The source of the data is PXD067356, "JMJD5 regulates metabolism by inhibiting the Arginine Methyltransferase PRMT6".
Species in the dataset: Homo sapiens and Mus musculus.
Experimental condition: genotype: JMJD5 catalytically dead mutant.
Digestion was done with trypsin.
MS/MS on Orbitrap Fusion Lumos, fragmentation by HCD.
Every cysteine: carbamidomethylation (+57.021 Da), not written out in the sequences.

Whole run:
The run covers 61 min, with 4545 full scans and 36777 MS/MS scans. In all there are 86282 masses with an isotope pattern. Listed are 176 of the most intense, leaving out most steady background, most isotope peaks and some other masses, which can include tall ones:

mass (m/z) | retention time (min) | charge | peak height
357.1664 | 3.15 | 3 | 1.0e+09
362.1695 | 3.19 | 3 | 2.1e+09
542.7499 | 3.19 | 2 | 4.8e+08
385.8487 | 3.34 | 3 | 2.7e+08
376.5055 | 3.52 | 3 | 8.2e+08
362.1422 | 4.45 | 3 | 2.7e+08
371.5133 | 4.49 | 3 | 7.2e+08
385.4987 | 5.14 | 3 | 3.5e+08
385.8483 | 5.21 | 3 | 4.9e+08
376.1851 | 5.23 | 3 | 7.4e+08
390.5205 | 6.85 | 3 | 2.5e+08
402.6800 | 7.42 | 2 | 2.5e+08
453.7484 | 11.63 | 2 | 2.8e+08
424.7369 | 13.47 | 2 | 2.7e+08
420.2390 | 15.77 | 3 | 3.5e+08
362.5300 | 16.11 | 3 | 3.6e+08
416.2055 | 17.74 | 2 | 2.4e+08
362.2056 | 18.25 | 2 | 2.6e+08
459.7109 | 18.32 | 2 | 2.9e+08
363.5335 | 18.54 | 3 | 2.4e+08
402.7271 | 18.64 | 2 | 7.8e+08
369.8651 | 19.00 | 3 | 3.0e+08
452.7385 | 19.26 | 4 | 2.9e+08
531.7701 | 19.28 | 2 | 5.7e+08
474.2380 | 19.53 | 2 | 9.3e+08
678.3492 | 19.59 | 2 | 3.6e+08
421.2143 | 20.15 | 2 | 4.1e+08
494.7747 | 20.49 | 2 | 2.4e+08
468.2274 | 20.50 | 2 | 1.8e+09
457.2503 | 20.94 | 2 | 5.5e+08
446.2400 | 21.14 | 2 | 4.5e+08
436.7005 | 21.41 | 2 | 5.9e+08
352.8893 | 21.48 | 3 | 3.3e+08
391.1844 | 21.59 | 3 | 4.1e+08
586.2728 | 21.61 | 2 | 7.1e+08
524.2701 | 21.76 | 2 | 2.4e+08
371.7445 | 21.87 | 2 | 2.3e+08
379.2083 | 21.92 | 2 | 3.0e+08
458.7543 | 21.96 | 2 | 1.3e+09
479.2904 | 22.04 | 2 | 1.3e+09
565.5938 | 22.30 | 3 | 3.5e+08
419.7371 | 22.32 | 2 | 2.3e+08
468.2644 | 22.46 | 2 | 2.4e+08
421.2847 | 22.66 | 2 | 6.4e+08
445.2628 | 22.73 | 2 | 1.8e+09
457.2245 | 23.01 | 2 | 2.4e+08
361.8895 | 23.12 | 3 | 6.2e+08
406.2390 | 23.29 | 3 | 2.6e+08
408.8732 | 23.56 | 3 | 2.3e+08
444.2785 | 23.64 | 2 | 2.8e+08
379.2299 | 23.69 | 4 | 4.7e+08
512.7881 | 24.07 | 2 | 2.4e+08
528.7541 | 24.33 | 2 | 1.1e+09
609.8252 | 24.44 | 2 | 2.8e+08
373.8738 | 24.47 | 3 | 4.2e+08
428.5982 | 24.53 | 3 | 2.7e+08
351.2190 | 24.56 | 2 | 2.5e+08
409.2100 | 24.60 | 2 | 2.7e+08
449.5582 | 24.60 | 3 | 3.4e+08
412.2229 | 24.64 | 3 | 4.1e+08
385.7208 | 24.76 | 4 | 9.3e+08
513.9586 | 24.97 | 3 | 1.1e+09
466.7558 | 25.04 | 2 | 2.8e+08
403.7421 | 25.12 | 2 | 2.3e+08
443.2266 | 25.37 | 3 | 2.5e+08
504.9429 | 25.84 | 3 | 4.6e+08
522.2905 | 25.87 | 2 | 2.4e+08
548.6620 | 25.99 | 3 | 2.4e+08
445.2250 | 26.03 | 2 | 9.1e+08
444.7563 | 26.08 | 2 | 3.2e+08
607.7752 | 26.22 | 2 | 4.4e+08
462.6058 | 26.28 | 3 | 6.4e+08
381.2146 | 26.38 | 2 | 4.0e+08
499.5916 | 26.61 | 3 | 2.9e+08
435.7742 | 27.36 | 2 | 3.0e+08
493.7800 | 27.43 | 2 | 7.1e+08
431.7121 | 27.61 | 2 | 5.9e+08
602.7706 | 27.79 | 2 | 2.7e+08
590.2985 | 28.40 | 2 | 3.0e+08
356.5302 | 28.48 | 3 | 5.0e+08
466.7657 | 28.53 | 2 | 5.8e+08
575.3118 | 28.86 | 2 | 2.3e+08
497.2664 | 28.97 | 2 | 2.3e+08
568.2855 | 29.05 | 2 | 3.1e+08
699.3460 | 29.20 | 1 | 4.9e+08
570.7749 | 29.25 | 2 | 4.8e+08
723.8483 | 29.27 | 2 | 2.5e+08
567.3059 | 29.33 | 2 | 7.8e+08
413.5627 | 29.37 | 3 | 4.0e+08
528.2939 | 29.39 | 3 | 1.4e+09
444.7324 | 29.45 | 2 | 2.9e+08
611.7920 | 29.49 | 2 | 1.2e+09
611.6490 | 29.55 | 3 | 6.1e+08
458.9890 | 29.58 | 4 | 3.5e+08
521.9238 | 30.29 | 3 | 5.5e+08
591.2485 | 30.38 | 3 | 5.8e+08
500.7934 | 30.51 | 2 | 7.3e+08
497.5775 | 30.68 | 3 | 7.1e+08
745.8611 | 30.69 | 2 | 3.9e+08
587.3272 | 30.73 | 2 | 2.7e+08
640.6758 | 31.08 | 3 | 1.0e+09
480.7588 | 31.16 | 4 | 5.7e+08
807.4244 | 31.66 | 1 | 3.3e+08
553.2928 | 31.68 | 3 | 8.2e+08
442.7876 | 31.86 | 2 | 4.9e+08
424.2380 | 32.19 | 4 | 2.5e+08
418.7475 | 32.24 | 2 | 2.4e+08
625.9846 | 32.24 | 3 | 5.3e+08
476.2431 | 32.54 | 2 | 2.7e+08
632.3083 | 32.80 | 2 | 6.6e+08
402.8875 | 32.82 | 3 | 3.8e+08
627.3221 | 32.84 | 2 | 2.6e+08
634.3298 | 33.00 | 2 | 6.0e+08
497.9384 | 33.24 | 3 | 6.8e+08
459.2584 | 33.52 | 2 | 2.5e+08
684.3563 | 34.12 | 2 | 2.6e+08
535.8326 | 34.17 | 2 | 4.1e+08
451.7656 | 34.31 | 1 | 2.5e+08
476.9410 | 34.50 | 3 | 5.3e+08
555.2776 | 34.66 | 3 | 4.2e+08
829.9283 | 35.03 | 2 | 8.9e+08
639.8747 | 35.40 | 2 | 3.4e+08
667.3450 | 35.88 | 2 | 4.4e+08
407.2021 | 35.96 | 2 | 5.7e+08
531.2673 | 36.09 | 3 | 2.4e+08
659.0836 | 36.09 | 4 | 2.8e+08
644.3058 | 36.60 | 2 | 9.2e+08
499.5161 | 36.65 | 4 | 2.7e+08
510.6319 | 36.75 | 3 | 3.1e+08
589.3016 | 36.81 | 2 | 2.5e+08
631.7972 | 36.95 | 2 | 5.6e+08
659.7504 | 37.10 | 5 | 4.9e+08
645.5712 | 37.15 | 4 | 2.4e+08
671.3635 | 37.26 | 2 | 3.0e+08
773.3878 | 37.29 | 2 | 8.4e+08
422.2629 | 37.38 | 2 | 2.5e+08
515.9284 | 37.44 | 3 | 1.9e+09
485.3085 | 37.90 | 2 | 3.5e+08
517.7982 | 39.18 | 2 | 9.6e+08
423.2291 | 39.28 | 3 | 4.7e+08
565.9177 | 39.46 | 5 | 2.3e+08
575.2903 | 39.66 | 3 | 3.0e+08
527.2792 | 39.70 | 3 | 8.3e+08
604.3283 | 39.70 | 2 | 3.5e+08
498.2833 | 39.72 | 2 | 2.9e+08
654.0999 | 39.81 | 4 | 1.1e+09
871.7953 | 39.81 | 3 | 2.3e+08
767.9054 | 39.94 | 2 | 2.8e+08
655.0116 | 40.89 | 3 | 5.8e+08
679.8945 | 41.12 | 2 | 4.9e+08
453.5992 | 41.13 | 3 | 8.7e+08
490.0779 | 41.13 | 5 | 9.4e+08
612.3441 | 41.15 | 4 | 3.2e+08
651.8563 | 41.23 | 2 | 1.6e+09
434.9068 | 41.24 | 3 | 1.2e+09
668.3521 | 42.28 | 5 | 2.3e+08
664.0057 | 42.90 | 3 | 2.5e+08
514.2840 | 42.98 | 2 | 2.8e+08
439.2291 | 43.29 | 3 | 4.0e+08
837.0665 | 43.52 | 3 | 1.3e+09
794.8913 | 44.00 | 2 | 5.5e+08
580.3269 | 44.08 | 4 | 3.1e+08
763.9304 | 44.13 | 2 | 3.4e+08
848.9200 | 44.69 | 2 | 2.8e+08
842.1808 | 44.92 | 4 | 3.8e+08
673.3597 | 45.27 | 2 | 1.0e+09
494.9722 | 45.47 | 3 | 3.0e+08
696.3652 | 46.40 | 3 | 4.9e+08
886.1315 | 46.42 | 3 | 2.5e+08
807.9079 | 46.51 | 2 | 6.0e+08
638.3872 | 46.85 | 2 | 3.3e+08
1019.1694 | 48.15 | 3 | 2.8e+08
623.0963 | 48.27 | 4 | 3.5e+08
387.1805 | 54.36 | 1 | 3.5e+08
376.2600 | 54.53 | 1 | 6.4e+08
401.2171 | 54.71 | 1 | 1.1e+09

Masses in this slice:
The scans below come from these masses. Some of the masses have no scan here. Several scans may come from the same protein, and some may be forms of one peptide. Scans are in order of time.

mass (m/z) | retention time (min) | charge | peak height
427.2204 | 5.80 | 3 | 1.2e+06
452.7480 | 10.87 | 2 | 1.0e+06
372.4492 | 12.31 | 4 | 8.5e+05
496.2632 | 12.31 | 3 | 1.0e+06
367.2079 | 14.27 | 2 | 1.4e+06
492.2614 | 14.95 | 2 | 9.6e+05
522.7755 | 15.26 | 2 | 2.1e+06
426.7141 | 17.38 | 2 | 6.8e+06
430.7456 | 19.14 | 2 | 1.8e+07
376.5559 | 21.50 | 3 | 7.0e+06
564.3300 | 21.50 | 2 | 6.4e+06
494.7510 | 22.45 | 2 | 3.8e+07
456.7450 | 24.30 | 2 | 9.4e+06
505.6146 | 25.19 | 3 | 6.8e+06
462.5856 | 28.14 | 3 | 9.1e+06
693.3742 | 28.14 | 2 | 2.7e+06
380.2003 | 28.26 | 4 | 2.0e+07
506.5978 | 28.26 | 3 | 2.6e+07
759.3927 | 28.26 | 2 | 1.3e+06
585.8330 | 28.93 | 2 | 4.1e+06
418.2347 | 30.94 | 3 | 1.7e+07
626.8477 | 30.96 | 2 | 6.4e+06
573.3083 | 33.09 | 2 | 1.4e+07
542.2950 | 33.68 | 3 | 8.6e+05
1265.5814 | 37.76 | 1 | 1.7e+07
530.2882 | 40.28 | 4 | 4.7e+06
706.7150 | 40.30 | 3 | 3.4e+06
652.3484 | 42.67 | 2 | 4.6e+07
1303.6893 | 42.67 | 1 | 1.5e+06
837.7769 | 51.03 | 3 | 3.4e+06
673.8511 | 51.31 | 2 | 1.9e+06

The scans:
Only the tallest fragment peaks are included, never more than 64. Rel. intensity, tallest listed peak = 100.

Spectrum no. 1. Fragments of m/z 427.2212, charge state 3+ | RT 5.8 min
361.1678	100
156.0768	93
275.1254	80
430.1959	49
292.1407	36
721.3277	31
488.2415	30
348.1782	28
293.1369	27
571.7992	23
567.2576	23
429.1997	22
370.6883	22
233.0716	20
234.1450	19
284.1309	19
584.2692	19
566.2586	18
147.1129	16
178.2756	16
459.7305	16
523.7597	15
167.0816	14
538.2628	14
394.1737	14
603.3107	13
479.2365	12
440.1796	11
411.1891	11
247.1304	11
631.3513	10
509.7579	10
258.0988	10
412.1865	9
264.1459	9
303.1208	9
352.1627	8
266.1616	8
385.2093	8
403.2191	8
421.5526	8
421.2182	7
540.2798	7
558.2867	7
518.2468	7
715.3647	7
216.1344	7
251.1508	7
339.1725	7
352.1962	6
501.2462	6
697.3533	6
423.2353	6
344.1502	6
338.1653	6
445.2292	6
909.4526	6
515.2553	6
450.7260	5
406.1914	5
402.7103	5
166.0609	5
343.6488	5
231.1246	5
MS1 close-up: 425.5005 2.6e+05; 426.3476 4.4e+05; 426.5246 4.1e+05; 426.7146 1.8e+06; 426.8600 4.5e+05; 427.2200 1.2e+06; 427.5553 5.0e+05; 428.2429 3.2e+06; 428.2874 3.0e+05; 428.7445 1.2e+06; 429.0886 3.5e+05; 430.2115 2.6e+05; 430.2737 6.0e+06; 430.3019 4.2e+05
What it could be:
1. HSRPGPTANGASK | 0.99
Ion assignments:
- 147.1129: y1
- 216.1344: y2-H2O
- 234.1450: y2
- 402.7103: b8++
- 421.2182: p-H2O+++
- 421.5526: p-H2O+++ isotope
- 450.7260: b9-H2O++
- 459.7305: b9++
- 479.2365: b10-H2O++
- 488.2415: b10++
- 518.2468: b5-NH3
- 523.7597: b11++
- 571.7992: y12++
- 715.3647: b7-H2O

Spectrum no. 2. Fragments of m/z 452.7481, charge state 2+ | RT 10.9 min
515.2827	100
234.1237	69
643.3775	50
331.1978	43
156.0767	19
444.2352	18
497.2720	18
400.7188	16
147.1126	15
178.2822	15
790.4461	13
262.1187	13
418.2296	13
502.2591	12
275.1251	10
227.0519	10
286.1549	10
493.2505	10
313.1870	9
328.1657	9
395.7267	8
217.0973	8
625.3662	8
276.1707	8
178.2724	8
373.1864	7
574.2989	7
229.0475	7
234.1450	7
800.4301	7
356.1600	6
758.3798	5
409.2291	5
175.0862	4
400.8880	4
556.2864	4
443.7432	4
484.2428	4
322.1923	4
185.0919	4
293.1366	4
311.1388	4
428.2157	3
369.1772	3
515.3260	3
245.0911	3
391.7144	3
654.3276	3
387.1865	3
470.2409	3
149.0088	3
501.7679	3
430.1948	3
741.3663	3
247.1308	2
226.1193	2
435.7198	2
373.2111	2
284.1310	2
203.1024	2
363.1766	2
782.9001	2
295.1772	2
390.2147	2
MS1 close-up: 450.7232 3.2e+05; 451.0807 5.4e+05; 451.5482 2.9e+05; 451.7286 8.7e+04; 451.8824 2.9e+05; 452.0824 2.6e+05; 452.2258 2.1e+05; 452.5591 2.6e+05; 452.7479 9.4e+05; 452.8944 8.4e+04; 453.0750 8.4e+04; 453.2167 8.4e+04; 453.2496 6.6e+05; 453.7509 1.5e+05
What it could be:
1. NFKPSPSK | 0.99
Ion assignments:
- 147.1126: y1
- 185.0919: internal PS
- 234.1237: a2
- 234.1450: y2
- 245.0911: b2-NH3
- 262.1187: b2
- 276.1707: internal FK
- 313.1870: y3-H2O
- 322.1923: y6++
- 331.1978: y3
- 369.1772: internal PSPS
- 373.1864: b3-NH3
- 390.2147: b3
- 395.7267: y7++
- 418.2296: y4
- 443.7432: p-H2O++
- 444.2352: p-NH3++
- 470.2409: b4-NH3
- 497.2720: y5-H2O
- 515.2827: y5
- 556.2864: b5-H2O
- 574.2989: b5
- 625.3662: y6-H2O
- 643.3775: y6
- 654.3276: b6-NH3
- 758.3798: b7
- 790.4461: y7

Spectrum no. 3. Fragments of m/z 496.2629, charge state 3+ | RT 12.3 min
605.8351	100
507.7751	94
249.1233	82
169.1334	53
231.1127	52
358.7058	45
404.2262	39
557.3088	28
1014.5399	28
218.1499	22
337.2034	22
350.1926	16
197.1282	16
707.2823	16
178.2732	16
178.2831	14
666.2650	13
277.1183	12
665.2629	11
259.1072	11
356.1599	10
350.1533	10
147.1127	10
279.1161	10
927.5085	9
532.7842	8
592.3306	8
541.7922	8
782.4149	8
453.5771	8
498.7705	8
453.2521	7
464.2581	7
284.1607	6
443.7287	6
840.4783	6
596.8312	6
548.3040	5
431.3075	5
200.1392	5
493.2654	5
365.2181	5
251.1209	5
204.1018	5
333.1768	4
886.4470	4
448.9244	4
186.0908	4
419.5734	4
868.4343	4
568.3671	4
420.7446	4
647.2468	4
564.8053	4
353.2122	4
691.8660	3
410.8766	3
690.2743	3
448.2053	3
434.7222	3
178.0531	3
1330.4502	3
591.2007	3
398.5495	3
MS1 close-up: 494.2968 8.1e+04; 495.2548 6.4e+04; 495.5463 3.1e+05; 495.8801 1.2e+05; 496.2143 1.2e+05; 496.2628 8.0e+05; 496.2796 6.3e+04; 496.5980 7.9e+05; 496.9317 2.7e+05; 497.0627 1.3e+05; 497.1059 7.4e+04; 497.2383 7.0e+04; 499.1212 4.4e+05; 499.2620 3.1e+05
What it could be:
1. EFPVSSGSQHRKK | 0.99
Ion assignments:
- 147.1127: y1
- 169.1334: internal PV-CO
- 197.1282: internal PV
- 249.1233: a2
- 259.1072: b2-H2O
- 277.1183: b2
- 284.1607: internal PVS
- 356.1599: b3-H2O
- 404.2262: y11+++
- 420.7446: y7++
- 431.3075: y3
- 453.2521: y12+++
- 464.2581: y8++
- 498.7705: y9-H2O++
- 507.7751: y9++
- 548.3040: y10-H2O++
- 557.3088: y10++
- 568.3671: y4
- 596.8312: y11-H2O++
- 605.8351: y11++
- 840.4783: y7
- 927.5085: y8
- 1014.5399: y9

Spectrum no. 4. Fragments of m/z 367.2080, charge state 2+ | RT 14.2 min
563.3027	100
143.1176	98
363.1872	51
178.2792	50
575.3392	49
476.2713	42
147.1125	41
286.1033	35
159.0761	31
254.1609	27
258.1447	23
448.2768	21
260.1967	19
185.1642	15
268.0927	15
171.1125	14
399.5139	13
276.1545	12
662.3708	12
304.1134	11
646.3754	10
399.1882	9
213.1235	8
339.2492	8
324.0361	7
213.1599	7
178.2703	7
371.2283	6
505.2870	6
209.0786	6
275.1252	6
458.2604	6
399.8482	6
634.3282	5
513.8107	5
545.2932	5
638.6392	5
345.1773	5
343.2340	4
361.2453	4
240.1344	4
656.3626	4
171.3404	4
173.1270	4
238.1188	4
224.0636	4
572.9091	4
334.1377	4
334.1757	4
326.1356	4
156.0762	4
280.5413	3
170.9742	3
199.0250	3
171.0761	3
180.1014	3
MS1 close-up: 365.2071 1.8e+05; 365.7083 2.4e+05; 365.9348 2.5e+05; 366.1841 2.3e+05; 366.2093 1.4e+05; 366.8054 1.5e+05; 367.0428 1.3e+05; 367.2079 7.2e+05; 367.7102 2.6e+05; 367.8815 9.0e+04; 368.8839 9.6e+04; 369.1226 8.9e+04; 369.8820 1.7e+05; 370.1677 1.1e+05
What it could be:
1. SAVLSEK | 0.99
Ion assignments:
- 147.1125: y1
- 159.0761: b2
- 240.1344: b3-H2O
- 258.1447: b3
- 276.1545: y2
- 343.2340: a4
- 345.1773: y3-H2O
- 363.1872: y3
- 371.2283: b4
- 458.2604: b5
- 476.2713: y4
- 575.3392: y5
- 646.3754: y6

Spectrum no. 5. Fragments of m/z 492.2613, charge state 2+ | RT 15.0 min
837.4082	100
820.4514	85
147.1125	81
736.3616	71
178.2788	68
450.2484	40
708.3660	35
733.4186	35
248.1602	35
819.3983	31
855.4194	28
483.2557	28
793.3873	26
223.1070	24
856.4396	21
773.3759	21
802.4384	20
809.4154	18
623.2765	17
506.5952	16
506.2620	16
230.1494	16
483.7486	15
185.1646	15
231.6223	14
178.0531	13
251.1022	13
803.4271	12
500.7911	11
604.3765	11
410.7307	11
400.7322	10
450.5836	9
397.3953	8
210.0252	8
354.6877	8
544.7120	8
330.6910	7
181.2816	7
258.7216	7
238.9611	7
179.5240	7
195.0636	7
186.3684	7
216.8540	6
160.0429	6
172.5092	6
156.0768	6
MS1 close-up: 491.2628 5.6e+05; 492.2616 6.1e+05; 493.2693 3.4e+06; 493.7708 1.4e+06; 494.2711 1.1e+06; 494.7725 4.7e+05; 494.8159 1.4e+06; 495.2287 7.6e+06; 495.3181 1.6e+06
What it could be:
1. YSERSLTK | 0.99
Ion assignments:
- 147.1125: y1
- 223.1070: a2
- 230.1494: y2-H2O
- 248.1602: y2
- 251.1022: b2
- 410.7307: y7++
- 483.2557: p-H2O++
- 483.7486: p-NH3++
- 604.3765: y5
- 623.2765: b5
- 708.3660: a6
- 733.4186: y6
- 736.3616: b6
- 802.4384: y7-H2O
- 803.4271: y7-NH3
- 809.4154: a7
- 819.3983: b7-H2O
- 820.4514: y7
- 837.4082: b7

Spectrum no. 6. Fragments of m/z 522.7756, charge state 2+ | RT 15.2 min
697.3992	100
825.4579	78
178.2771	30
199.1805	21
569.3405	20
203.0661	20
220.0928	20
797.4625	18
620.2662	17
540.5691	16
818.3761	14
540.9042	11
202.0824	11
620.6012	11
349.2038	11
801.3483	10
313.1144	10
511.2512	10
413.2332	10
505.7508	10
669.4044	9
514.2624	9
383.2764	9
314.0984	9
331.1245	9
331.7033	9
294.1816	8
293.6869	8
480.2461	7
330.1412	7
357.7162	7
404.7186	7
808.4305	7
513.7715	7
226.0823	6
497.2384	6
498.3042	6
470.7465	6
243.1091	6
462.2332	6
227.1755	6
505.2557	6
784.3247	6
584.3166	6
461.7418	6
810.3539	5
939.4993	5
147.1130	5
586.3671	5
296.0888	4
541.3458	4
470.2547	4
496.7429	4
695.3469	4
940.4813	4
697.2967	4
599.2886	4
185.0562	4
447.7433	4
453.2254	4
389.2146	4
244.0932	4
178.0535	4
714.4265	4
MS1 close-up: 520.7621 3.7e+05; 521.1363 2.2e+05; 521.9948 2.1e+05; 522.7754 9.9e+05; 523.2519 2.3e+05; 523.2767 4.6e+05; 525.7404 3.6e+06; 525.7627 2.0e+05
What it could be:
1. LLRDAQQNS | 0.99
Ion assignments:
- 199.1805: a2
- 202.0824: y2-H2O
- 203.0661: y2-NH3
- 220.0928: y2
- 227.1755: b2
- 243.1091: internal QN
- 330.1412: y3-H2O
- 331.1245: y3-NH3
- 349.2038: b6++
- 383.2764: b3
- 404.7186: b7-NH3++
- 413.2332: b7++
- 461.7418: b8-NH3++
- 470.2547: b8++
- 498.3042: b4
- 513.7715: p-H2O++
- 514.2624: p-NH3++
- 541.3458: a5
- 569.3405: b5
- 669.4044: a6
- 697.3992: b6
- 797.4625: a7
- 801.3483: y7-NH3
- 808.4305: b7-NH3
- 818.3761: y7
- 825.4579: b7
- 939.4993: b8

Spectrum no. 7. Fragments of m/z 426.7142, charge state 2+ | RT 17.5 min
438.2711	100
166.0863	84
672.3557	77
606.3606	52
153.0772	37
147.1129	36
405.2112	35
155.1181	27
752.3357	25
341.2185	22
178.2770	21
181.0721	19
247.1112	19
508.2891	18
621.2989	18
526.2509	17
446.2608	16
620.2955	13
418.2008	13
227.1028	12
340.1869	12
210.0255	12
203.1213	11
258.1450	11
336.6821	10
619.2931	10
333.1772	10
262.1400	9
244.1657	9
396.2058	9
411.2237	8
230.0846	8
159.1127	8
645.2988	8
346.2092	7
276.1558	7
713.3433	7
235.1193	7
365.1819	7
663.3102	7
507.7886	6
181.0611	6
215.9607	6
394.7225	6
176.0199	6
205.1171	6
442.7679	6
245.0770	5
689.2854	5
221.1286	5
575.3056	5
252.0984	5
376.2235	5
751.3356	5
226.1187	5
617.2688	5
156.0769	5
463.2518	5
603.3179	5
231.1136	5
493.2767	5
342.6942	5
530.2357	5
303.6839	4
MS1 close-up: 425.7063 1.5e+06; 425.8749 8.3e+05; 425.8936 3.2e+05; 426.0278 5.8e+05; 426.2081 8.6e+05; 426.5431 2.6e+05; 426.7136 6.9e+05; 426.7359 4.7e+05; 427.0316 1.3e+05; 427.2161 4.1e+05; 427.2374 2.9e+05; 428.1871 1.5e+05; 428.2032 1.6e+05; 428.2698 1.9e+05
What it could be: no confident match

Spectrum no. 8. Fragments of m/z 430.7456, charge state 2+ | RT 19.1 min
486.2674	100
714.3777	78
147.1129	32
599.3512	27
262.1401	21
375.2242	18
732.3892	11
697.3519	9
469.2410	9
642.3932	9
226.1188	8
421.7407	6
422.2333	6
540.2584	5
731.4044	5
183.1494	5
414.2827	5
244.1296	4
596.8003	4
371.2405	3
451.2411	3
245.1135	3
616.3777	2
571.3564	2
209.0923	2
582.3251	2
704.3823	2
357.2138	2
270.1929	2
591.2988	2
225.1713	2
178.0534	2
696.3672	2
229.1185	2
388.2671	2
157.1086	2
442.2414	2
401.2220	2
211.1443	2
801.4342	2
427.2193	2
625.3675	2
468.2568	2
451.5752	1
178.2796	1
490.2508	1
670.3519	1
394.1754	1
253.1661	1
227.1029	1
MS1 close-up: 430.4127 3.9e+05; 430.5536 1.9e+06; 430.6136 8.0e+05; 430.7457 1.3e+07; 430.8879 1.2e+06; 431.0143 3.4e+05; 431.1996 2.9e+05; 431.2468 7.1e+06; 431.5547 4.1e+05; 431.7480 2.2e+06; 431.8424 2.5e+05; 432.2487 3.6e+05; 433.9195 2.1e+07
What it could be:
1. RLTDLDK | 0.99
Ion assignments:
- 147.1129: y1
- 229.1185: internal DL
- 244.1296: y2-H2O
- 245.1135: y2-NH3
- 253.1661: b2-NH3
- 262.1401: y2
- 270.1929: b2
- 357.2138: y3-H2O
- 371.2405: b3
- 375.2242: y3
- 421.7407: p-H2O++
- 422.2333: p-NH3++
- 468.2568: b4-H2O
- 469.2410: b4-NH3
- 486.2674: b4
- 490.2508: y4
- 571.3564: a5
- 582.3251: b5-NH3
- 591.2988: y5
- 599.3512: b5
- 696.3672: b6-H2O
- 697.3519: b6-NH3
- 704.3823: y6
- 714.3777: b6

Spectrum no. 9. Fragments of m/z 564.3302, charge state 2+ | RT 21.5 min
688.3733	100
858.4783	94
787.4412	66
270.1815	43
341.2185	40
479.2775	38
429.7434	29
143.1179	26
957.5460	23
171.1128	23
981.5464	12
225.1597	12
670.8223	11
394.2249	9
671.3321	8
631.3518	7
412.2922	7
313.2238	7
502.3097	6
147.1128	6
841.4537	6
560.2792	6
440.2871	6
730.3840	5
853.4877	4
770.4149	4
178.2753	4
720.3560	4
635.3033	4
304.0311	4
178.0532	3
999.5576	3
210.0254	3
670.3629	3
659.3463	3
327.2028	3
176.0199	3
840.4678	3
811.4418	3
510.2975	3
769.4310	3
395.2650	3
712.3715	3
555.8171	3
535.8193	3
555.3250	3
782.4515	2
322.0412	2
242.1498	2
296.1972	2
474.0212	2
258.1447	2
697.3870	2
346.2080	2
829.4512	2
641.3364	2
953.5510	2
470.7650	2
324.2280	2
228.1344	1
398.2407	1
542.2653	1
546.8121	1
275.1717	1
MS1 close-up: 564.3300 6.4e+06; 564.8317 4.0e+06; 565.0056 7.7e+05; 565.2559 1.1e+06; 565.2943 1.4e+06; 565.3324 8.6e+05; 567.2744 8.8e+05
What it could be:
1. GLVAVGERAQK | 0.99
Ion assignments:
- 143.1179: a2
- 147.1128: y1
- 171.1128: b2
- 228.1344: internal AVG
- 258.1447: y2-NH3
- 270.1815: b3
- 275.1717: y2
- 313.2238: a4
- 327.2028: internal VAVG
- 341.2185: b4
- 346.2080: y3
- 394.2249: y7++
- 412.2922: a5
- 429.7434: y8++
- 440.2871: b5
- 470.7650: y9-NH3++
- 479.2775: y9++
- 502.3097: y4
- 535.8193: y10++
- 555.3250: p-H2O++
- 555.8171: p-NH3++
- 631.3518: y5
- 670.3629: y6-H2O
- 688.3733: y6
- 769.4310: y7-H2O
- 770.4149: y7-NH3
- 782.4515: b8
- 787.4412: y7
- 840.4678: y8-H2O
- 841.4537: y8-NH3
- 853.4877: b9
- 858.4783: y8
- 953.5510: a10
- 957.5460: y9
- 981.5464: b10

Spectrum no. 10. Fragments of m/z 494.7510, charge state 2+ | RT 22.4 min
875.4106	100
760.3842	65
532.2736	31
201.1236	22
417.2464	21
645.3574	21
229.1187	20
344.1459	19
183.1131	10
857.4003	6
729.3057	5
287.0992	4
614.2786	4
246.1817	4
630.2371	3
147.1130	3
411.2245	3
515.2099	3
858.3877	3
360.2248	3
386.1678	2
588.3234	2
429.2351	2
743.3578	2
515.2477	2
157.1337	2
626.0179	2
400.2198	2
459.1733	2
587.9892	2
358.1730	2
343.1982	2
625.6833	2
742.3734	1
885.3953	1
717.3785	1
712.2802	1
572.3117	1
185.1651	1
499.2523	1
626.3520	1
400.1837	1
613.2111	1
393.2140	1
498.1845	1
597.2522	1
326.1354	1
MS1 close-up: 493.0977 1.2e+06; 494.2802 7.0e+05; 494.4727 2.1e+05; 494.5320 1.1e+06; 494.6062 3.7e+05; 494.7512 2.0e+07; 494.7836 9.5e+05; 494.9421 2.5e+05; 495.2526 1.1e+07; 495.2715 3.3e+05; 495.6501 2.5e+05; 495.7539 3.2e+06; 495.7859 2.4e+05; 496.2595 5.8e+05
What it could be:
1. IDDIDGNVK | 0.99
Ion assignments:
- 147.1130: y1
- 201.1236: a2
- 229.1187: b2
- 246.1817: y2
- 287.0992: internal DGN
- 326.1354: b3-H2O
- 343.1982: y3-NH3
- 344.1459: b3
- 360.2248: y3
- 386.1678: internal DGNV
- 400.1837: internal IDGN
- 400.2198: y4-NH3
- 417.2464: y4
- 459.1733: internal DDID
- 515.2477: y5-NH3
- 532.2736: y5
- 645.3574: y6
- 742.3734: y7-H2O
- 743.3578: y7-NH3
- 760.3842: y7
- 857.4003: y8-H2O
- 858.3877: y8-NH3
- 875.4106: y8

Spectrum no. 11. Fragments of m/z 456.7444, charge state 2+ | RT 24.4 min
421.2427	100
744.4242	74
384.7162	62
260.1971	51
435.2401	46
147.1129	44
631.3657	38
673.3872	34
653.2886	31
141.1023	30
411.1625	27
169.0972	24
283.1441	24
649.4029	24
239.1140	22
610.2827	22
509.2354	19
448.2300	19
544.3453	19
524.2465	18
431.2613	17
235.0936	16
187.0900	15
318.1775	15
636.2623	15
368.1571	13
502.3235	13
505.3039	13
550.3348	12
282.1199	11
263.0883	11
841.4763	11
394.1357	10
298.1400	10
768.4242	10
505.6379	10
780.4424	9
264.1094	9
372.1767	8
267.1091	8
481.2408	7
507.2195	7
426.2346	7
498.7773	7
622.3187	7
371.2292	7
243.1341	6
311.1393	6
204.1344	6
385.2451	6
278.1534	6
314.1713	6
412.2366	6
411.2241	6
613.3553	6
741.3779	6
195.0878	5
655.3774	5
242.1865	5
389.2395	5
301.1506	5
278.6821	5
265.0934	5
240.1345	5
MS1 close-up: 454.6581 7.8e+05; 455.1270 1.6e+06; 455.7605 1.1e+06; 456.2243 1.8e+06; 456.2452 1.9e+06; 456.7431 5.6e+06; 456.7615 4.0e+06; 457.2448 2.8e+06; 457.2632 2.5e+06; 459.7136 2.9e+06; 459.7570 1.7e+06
What it could be:
1. (carb)-THEIEIK | 0.90
Ion assignments:
- 147.1129: y1
- 242.1865: y2-H2O
- 260.1971: y2
- 264.1094: b2-H2O
- 282.1199: b2
- 371.2292: y3-H2O
- 372.1767: internal EIE
- 384.7162: y6++
- 389.2395: y3
- 411.1625: b3
- 448.2300: p-NH3++
- 502.3235: y4
- 509.2354: internal HEIE
- 524.2465: b4
- 613.3553: y5-H2O
- 631.3657: y5
- 653.2886: b5
- 768.4242: y6

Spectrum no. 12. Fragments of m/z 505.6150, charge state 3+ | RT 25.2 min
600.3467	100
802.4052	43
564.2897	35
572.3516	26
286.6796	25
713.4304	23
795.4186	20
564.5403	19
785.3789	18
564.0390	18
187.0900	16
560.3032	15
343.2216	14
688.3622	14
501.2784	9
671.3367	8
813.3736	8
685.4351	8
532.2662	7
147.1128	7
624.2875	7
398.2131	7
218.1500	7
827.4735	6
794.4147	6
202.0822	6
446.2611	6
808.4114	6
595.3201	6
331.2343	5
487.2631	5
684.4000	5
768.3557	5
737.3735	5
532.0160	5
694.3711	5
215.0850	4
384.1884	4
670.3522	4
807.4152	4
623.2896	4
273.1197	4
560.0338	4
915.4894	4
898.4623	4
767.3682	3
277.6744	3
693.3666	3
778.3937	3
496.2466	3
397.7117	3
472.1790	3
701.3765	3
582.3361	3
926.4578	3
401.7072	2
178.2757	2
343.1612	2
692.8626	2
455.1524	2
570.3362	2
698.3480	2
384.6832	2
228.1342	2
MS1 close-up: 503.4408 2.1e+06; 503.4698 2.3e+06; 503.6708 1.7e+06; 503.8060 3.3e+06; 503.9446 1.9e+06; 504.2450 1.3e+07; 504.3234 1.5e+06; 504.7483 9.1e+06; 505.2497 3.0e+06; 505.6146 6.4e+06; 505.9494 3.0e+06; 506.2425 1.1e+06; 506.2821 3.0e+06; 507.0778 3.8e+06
What it could be:
1. LSRGSVINQNDLAK | 0.99
Ion assignments:
- 147.1128: y1
- 218.1500: y2
- 228.1342: internal IN
- 331.2343: y3
- 343.1612: internal NDL
- 401.7072: y7++
- 446.2611: y4
- 472.1790: internal NQND
- 501.2784: b5
- 560.3032: y5
- 572.3516: a6
- 582.3361: b6-H2O
- 600.3467: b6
- 670.3522: y6-H2O
- 671.3367: y6-NH3
- 685.4351: a7
- 688.3622: y6
- 692.8626: y13-NH3++
- 693.3666: y13-NH3++ isotope
- 701.3765: y13++
- 713.4304: b7
- 785.3789: y7-NH3
- 802.4052: y7
- 827.4735: b8
- 898.4623: y8-NH3
- 915.4894: y8

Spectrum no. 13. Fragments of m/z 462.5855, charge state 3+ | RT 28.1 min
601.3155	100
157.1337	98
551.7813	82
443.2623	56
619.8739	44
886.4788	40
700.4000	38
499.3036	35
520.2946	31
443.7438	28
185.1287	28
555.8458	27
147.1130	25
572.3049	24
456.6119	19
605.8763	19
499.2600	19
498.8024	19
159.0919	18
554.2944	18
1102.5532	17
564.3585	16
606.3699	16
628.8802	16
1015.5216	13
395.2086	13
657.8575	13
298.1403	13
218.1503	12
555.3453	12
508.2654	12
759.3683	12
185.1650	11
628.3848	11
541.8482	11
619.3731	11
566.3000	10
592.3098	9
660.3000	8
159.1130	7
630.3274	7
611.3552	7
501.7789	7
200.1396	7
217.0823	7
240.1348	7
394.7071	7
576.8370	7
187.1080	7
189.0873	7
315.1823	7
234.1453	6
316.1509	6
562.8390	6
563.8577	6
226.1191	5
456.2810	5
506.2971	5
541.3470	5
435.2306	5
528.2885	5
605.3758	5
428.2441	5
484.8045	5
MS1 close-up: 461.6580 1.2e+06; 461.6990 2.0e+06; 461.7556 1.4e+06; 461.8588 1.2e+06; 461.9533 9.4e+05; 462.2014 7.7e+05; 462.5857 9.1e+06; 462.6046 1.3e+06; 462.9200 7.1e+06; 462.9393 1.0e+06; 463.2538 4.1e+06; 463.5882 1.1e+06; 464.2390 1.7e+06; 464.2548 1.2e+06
What it could be:
1. ALVSEWKEPQAK | 0.99
Ion assignments:
- 147.1130: y1
- 157.1337: a2
- 159.0919: immonium W
- 159.1130: internal VS-CO
- 185.1287: b2
- 187.1080: internal VS
- 189.0873: internal SE-CO
- 200.1396: y2-H2O
- 217.0823: internal SE
- 218.1503: y2
- 226.1191: internal PQ
- 298.1403: internal VSE-H2O
- 315.1823: internal WK
- 316.1509: internal VSE
- 435.2306: y7-NH3++
- 443.2623: y4
- 443.7438: y7++
- 499.2600: y8-H2O++
- 508.2654: y8++
- 551.7813: y9++
- 554.2944: y5-H2O
- 572.3049: y5
- 592.3098: y10-H2O++
- 601.3155: y10++
- 657.8575: y11++
- 700.4000: y6
- 886.4788: y7
- 1015.5216: y8
- 1102.5532: y9

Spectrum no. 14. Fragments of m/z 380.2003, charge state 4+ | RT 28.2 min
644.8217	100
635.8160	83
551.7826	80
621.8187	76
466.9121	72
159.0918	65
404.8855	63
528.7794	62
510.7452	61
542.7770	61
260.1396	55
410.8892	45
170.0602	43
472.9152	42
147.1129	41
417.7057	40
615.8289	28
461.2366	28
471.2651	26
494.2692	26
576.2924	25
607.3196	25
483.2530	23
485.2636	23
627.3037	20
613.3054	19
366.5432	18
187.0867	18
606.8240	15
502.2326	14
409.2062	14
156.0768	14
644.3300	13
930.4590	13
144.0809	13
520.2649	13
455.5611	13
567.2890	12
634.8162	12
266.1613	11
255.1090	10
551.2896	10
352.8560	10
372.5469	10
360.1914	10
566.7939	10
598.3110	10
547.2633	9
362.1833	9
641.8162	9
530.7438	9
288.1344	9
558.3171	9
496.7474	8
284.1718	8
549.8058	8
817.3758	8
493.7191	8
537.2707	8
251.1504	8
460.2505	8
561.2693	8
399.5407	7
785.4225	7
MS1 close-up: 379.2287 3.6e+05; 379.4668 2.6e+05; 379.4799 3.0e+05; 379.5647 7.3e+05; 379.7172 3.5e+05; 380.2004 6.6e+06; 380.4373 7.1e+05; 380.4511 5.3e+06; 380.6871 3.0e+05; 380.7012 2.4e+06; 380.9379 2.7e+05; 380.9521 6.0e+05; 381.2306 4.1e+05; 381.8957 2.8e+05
What it could be:
1. TWDRFQMRIHK | 0.99
Ion assignments:
- 147.1129: y1
- 159.0918: immonium W
- 260.1396: a2
- 266.1613: y2-H2O
- 284.1718: y2
- 288.1344: b2
- 372.5469: y8+++
- 410.8892: y9+++
- 472.9152: y10+++
- 547.2633: internal DRFQ
- 549.8058: y8-NH3++
- 558.3171: y8++
- 561.2693: b8++
- 606.8240: y9-H2O++
- 607.3196: y9-NH3++
- 615.8289: y9++

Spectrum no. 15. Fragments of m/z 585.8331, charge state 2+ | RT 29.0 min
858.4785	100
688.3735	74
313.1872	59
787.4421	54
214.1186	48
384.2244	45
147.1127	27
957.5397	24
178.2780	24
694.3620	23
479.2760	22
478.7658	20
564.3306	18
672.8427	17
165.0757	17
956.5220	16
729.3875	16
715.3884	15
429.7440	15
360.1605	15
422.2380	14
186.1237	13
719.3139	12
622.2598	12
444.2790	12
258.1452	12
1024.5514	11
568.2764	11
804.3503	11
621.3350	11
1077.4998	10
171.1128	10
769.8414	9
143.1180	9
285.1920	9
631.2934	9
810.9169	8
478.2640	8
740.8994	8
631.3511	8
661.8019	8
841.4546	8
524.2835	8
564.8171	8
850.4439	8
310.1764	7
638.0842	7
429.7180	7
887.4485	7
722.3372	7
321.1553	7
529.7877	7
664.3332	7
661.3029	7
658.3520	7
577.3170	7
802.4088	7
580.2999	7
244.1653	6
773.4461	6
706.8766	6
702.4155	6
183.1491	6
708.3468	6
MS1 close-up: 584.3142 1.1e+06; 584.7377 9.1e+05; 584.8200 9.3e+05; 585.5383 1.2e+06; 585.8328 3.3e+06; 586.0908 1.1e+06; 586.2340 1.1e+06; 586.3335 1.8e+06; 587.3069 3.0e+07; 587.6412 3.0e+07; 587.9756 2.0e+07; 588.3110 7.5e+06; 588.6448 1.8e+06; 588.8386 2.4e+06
Compared with scan 9, the neutral mass is about 43.01 Da heavier. The peaks in common include scan 9's y1, y5, y6, y7, y8, y8++, y9 and y9++. Shifted by that mass: that scan's b2 to 214.1186, b3 to 313.1872, b4 to 384.2244, b10 to 1024.5514.
What it could be:
1. (carb)-GLVAVGERAQK | 0.90
Ion assignments:
- 143.1180: internal VA-CO
- 147.1127: y1
- 171.1128: internal VA
- 186.1237: a2
- 214.1186: b2
- 258.1452: y2-NH3
- 285.1920: a3
- 313.1872: b3
- 384.2244: b4
- 429.7440: y8++
- 479.2760: y9++
- 577.3170: p-NH3++
- 631.3511: y5
- 688.3735: y6
- 787.4421: y7
- 841.4546: y8-NH3
- 858.4785: y8
- 957.5397: y9
- 1024.5514: b10

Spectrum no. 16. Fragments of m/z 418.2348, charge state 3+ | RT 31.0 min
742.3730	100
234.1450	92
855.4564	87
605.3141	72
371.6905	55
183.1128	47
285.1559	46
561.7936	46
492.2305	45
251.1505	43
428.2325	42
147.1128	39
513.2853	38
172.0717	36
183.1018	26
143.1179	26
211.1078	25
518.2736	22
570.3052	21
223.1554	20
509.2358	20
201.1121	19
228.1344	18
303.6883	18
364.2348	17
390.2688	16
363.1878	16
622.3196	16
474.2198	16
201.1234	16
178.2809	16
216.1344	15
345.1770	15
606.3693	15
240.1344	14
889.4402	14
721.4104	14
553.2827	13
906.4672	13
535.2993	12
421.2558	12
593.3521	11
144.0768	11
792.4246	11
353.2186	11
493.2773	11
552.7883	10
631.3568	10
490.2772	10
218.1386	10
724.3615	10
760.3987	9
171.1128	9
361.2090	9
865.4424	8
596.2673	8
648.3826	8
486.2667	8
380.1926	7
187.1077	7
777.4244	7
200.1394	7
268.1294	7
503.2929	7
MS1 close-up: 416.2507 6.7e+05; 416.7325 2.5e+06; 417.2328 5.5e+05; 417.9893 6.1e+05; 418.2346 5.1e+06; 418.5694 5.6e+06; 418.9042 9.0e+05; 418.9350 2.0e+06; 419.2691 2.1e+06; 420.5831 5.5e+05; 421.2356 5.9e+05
What it could be:
1. LNGILHIEESK | 0.99
Ion assignments:
- 143.1179: internal GI-CO
- 144.0768: internal NG-CO
- 147.1128: y1
- 171.1128: internal GI
- 172.0717: internal NG
- 200.1394: a2
- 211.1078: b2-NH3
- 216.1344: y2-H2O
- 223.1554: internal LH-CO
- 228.1344: b2
- 234.1450: y2
- 251.1505: internal LH
- 268.1294: b3-NH3
- 285.1559: b3
- 345.1770: y3-H2O
- 363.1878: y3
- 364.2348: internal ILH
- 371.6905: y6++
- 380.1926: internal HIE
- 421.2558: internal GILH
- 428.2325: y7++
- 474.2198: y4-H2O
- 492.2305: y4
- 493.2773: internal LHIE
- 509.2358: internal HIEE
- 513.2853: y9++
- 561.7936: y10-NH3++
- 570.3052: y10++
- 605.3141: y5
- 631.3568: b6-NH3
- 648.3826: b6
- 724.3615: y6-H2O
- 742.3730: y6
- 855.4564: y7

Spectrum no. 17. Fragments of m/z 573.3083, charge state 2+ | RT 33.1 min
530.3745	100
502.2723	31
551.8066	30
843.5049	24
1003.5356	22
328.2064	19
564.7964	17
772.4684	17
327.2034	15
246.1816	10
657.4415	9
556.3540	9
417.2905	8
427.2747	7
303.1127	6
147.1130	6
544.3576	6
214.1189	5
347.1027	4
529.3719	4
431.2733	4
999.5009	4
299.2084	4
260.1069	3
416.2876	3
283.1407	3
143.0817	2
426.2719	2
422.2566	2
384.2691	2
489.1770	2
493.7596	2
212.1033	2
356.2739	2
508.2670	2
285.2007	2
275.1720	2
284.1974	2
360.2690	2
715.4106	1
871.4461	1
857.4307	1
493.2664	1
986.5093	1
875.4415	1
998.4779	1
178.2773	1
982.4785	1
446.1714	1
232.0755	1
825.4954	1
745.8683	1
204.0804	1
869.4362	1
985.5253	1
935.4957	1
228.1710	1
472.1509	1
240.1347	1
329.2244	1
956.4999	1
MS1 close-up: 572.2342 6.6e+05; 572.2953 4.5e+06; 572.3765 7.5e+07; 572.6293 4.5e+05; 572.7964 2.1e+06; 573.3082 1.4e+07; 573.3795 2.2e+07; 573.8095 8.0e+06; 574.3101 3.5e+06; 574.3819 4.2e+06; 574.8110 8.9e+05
What it could be:
1. (carb)-VCADLIRGAK | 0.65
Ion assignments:
- 143.0817: b1
- 147.1130: y1
- 275.1720: y3
- 303.1127: b2
- 329.2244: y6++
- 347.1027: internal CAD
- 422.2566: y8++
- 431.2733: y4
- 489.1770: b4
- 493.2664: y9-H2O++
- 493.7596: y9-NH3++
- 502.2723: y9++
- 544.3576: y5
- 564.7964: p-NH3++
- 657.4415: y6
- 772.4684: y7
- 825.4954: y8-H2O
- 843.5049: y8
- 871.4461: b7
- 982.4785: b9-NH3
- 985.5253: y9-H2O
- 986.5093: y9-NH3
- 999.5009: b9
- 1003.5356: y9

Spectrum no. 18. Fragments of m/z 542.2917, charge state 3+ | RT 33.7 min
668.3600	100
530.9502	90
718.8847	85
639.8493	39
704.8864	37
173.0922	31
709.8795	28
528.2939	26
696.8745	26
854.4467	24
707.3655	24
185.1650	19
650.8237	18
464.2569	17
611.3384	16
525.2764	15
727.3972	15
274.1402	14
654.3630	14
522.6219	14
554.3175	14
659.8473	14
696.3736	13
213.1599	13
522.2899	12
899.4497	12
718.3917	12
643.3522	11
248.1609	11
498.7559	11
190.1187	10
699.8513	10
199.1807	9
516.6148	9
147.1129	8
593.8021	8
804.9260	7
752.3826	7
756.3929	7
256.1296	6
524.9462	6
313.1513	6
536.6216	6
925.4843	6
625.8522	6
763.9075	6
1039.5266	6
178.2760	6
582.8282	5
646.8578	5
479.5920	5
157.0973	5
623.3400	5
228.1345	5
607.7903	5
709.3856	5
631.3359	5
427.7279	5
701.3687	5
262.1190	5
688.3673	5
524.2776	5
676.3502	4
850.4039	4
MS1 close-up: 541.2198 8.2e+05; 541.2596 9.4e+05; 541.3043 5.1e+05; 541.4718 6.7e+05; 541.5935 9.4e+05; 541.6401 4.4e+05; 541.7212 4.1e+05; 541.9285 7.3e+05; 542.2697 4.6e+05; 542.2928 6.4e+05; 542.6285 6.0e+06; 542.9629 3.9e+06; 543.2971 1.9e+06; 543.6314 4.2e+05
What it could be:
1. ILALHNMVQFSHSK | 0.90
Ion assignments:
- 147.1129: y1
- 199.1807: a2
- 536.6216: p-NH3+++
- 607.7903: y10++
- 696.3736: b12++
- 699.8513: y12++
- 756.3929: y13++

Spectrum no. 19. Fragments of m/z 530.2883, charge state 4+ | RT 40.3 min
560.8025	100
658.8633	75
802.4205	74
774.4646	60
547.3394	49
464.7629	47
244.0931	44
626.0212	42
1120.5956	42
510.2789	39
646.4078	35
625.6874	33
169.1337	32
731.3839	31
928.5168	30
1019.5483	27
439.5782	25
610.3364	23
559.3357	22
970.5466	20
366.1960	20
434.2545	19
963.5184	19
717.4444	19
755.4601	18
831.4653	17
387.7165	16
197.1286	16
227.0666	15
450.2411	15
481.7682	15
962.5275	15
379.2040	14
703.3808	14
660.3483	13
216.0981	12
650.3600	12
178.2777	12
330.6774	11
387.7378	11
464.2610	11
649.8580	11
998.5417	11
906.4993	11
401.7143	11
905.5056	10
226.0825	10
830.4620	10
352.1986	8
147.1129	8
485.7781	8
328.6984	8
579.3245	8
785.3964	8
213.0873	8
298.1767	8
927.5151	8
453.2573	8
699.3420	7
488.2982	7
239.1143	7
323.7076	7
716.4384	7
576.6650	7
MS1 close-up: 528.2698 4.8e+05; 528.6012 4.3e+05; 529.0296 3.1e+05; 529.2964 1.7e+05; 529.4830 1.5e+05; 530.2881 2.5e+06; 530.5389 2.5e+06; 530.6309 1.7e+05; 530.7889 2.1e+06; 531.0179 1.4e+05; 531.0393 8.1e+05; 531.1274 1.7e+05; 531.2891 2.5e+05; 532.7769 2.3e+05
What it could be:
1. DQFLRAAPVTGGMGAVLMRK | 0.99
Ion assignments:
- 147.1129: y1
- 169.1337: internal PV-CO
- 197.1286: internal PV
- 216.0981: a2
- 226.0825: b2-H2O
- 227.0666: b2-NH3
- 244.0931: b2
- 298.1767: internal PVT
- 323.7076: y5++
- 330.6774: b5++
- 366.1960: b6++
- 387.7378: y7++
- 401.7143: b7++
- 434.2545: y3
- 439.5782: y13+++
- 450.2411: b8++
- 453.2573: y8++
- 481.7682: y9++
- 488.2982: internal FLRA
- 510.2789: y10++
- 547.3394: y4
- 560.8025: y11++
- 576.6650: y17+++
- 610.3364: y12++
- 625.6874: y18+++
- 626.0212: y18+++ isotope
- 646.4078: y5
- 649.8580: y13-H2O++
- 650.3600: y13-H2O++ isotope
- 658.8633: y13++
- 660.3483: b5
- 717.4444: y6
- 731.3839: b6
- 774.4646: y7
- 785.3964: b7-NH3
- 802.4205: b7
- 905.5056: y8
- 962.5275: y9
- 970.5466: a9
- 998.5417: b9
- 1019.5483: y10
- 1120.5956: y11

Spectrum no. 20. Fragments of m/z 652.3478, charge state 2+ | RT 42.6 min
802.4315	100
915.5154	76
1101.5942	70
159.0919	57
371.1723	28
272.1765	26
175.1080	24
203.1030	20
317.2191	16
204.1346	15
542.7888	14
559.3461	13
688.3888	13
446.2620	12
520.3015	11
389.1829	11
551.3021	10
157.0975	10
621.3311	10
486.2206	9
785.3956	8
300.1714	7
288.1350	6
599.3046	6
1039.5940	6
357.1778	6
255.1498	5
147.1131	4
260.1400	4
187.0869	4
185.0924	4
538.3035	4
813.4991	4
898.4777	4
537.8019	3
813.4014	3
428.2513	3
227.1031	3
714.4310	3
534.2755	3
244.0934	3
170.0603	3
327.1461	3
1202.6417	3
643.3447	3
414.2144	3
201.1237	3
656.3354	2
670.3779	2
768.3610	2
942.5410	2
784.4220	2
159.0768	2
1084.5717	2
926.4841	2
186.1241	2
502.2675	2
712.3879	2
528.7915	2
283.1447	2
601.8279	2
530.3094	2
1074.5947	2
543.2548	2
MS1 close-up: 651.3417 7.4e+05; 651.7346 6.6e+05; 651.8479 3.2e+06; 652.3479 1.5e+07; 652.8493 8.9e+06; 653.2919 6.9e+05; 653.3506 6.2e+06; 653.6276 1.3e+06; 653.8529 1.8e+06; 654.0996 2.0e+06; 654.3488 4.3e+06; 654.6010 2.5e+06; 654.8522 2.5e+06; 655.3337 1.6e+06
What it could be:
1. TTWINELELGK | 0.99
Ion assignments:
- 147.1131: y1
- 159.0919: immonium W
- 175.1080: a2
- 185.0924: b2-H2O
- 186.1241: y2-H2O
- 203.1030: b2
- 204.1346: y2
- 244.0934: internal NE
- 260.1400: internal TW-CO
- 272.1765: internal WI-CO
- 288.1350: internal TW
- 300.1714: internal WI
- 317.2191: y3
- 357.1778: internal INE
- 371.1723: b3-H2O
- 389.1829: b3
- 414.2144: internal WIN
- 428.2513: y4-H2O
- 446.2620: y4
- 486.2206: internal NELE
- 502.2675: b4
- 542.7888: y9-NH3++
- 543.2548: internal WINE
- 551.3021: y9++
- 559.3461: y5
- 601.8279: y10++
- 643.3447: p-H2O++
- 670.3779: y6-H2O
- 688.3888: y6
- 784.4220: y7-H2O
- 802.4315: y7
- 915.5154: y8
- 1084.5717: y9-NH3
- 1101.5942: y9
- 1202.6417: y10

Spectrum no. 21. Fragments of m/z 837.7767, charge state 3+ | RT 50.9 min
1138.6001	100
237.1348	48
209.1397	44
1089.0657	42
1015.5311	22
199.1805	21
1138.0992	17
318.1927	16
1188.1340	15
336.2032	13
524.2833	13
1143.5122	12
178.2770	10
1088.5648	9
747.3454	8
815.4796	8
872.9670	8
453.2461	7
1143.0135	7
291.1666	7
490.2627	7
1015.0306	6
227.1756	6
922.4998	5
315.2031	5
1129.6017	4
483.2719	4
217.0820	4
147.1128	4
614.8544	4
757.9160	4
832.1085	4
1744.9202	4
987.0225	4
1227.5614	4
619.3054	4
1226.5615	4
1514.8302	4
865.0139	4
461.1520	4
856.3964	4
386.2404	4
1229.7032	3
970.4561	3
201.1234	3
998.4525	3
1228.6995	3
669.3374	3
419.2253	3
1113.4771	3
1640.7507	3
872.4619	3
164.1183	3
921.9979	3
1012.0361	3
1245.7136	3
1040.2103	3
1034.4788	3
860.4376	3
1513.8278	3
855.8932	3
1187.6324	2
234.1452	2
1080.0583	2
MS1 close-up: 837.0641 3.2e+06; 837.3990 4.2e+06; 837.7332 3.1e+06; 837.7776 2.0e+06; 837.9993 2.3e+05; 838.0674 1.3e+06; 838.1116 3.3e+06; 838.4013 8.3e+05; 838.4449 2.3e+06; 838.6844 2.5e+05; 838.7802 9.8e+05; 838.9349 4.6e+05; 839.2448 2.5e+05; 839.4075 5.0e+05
What it could be:
1. HVVFGEVTEGLDVLRQIEAQGSK | 0.99
Ion assignments:
- 147.1128: y1
- 209.1397: a2
- 234.1452: y2
- 237.1348: b2
- 291.1666: y3
- 318.1927: b3-H2O
- 336.2032: b3
- 419.2253: y4
- 483.2719: b4
- 490.2627: y5
- 614.8544: y11++
- 619.3054: y6
- 669.3374: b6
- 832.1085: p-NH3+++
- 872.4619: y16++
- 921.9979: y17++
- 922.4998: y17++ isotope
- 1015.0306: y19++
- 1080.0583: y20-NH3++
- 1088.5648: y20++
- 1138.0992: y21++
- 1187.6324: y22++
- 1228.6995: y11
- 1229.7032: y11 isotope
- 1513.8278: y14
- 1514.8302: y14 isotope

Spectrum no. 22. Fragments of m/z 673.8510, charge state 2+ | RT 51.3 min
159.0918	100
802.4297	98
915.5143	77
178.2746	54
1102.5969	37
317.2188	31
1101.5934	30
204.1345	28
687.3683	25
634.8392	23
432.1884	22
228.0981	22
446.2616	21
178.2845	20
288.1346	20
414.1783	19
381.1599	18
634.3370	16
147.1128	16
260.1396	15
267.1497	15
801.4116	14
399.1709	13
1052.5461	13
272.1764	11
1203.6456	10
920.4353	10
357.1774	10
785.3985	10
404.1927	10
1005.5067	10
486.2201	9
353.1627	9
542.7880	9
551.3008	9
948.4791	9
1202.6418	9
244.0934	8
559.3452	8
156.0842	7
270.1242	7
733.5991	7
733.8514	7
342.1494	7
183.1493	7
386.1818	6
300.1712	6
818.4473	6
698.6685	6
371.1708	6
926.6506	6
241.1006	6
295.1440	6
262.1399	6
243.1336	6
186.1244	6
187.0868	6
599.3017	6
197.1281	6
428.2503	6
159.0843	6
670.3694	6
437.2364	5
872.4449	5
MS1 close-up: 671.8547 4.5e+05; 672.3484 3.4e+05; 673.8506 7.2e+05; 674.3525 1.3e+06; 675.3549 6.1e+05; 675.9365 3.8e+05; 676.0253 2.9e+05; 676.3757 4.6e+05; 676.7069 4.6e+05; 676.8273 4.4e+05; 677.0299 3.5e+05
Compared with scan 20, this peptide measures about 43.01 Da heavier. Recurring here: that scan's y3, y4, y5, y7, y8, y9, y9++ and y10. Shifted by that mass: scan 20's b3 to 432.1884.
What it could be:
1. (carb)-TTWINELELGK | 0.85
Ion assignments:
- 147.1128: y1
- 159.0918: immonium W
- 186.1244: y2-H2O
- 204.1345: y2
- 228.0981: b2-H2O
- 243.1336: internal EL
- 244.0934: internal NE
- 260.1396: internal TW-CO
- 270.1242: internal TW-H2O
- 272.1764: internal WI-CO
- 288.1346: internal TW
- 300.1712: internal WI
- 317.2188: y3
- 357.1774: internal INE
- 404.1927: a3
- 414.1783: b3-H2O
- 428.2503: y4-H2O
- 432.1884: b3
- 446.2616: y4
- 486.2201: internal NELE
- 542.7880: y9-NH3++
- 551.3008: y9++
- 559.3452: y5
- 785.3985: y7-NH3
- 802.4297: y7
- 915.5143: y8
- 1101.5934: y9
- 1102.5969: y9 isotope
- 1202.6418: y10
- 1203.6456: y10 isotope

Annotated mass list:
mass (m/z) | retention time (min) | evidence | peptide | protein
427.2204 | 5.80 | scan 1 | HSRPGPTANGASK | TRPS1
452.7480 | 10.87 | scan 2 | NFKPSPSK | BRIP1
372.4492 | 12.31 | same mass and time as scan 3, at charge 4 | EFPVSSGSQHRKK | SON
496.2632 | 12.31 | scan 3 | EFPVSSGSQHRKK | SON
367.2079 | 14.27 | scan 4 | SAVLSEK | TRPS1
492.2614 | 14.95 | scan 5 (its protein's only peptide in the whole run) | YSERSLTK | ELP3 (rests on one peptide)
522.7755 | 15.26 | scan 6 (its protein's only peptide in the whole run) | LLRDAQQNS | PET100 (rests on one peptide)
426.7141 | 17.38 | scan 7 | not assigned | -
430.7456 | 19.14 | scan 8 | RLTDLDK | SON
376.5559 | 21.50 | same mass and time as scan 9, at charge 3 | GLVAVGERAQK | SON
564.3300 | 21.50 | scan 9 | GLVAVGERAQK | SON
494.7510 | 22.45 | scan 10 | IDDIDGNVK | BRIP1
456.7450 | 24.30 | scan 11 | (carb)-THEIEIK | BRIP1
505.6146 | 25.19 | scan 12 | LSRGSVINQNDLAK | TRPS1
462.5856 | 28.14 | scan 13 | ALVSEWKEPQAK | DDB1
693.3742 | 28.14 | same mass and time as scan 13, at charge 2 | ALVSEWKEPQAK | DDB1
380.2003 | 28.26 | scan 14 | TWDRFQMRIHK | RPS20
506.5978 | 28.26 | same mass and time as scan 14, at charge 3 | TWDRFQMRIHK | RPS20
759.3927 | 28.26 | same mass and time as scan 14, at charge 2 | TWDRFQMRIHK | RPS20
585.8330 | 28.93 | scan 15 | (carb)-GLVAVGERAQK | SON
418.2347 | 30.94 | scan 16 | LNGILHIEESK | BRIP1
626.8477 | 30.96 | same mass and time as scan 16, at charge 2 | LNGILHIEESK | BRIP1
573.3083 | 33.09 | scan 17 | (carb)-VCADLIRGAK (uncertain) | RPS20, if the peptide is right
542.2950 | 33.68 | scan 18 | ILALHNMVQFSHSK | TRPS1
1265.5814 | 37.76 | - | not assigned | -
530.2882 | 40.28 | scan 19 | DQFLRAAPVTGGMGAVLMRK | SON
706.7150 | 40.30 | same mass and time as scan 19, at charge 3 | DQFLRAAPVTGGMGAVLMRK | SON
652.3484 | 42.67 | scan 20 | TTWINELELGK | BRIP1
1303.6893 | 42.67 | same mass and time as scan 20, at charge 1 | TTWINELELGK | BRIP1
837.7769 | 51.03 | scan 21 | HVVFGEVTEGLDVLRQIEAQGSK | PPIE
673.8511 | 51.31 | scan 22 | (carb)-TTWINELELGK | BRIP1

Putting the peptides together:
- Scans 1, 4, 12 and 18: 4 peptides of Zinc finger transcription factor Trps1 (TRPS1, Q9UHF7). These scans cover residues 77-83, 264-277, 475-488 and 1170-1182 of its 1281 residues.
- Scans 2, 10, 11, 16, 20 and 22: 5 peptides of Fanconi anemia group J protein (BRIP1, Q9BX63). These scans cover residues 1195-1240 of its 1249 residues.
- Scans 3, 8, 9, 15 and 19: 4 peptides of Protein SON (SON, P18583). These scans cover residues 2049-2055, 2174-2186, 2296-2315 and 2345-2355 of its 2426 residues.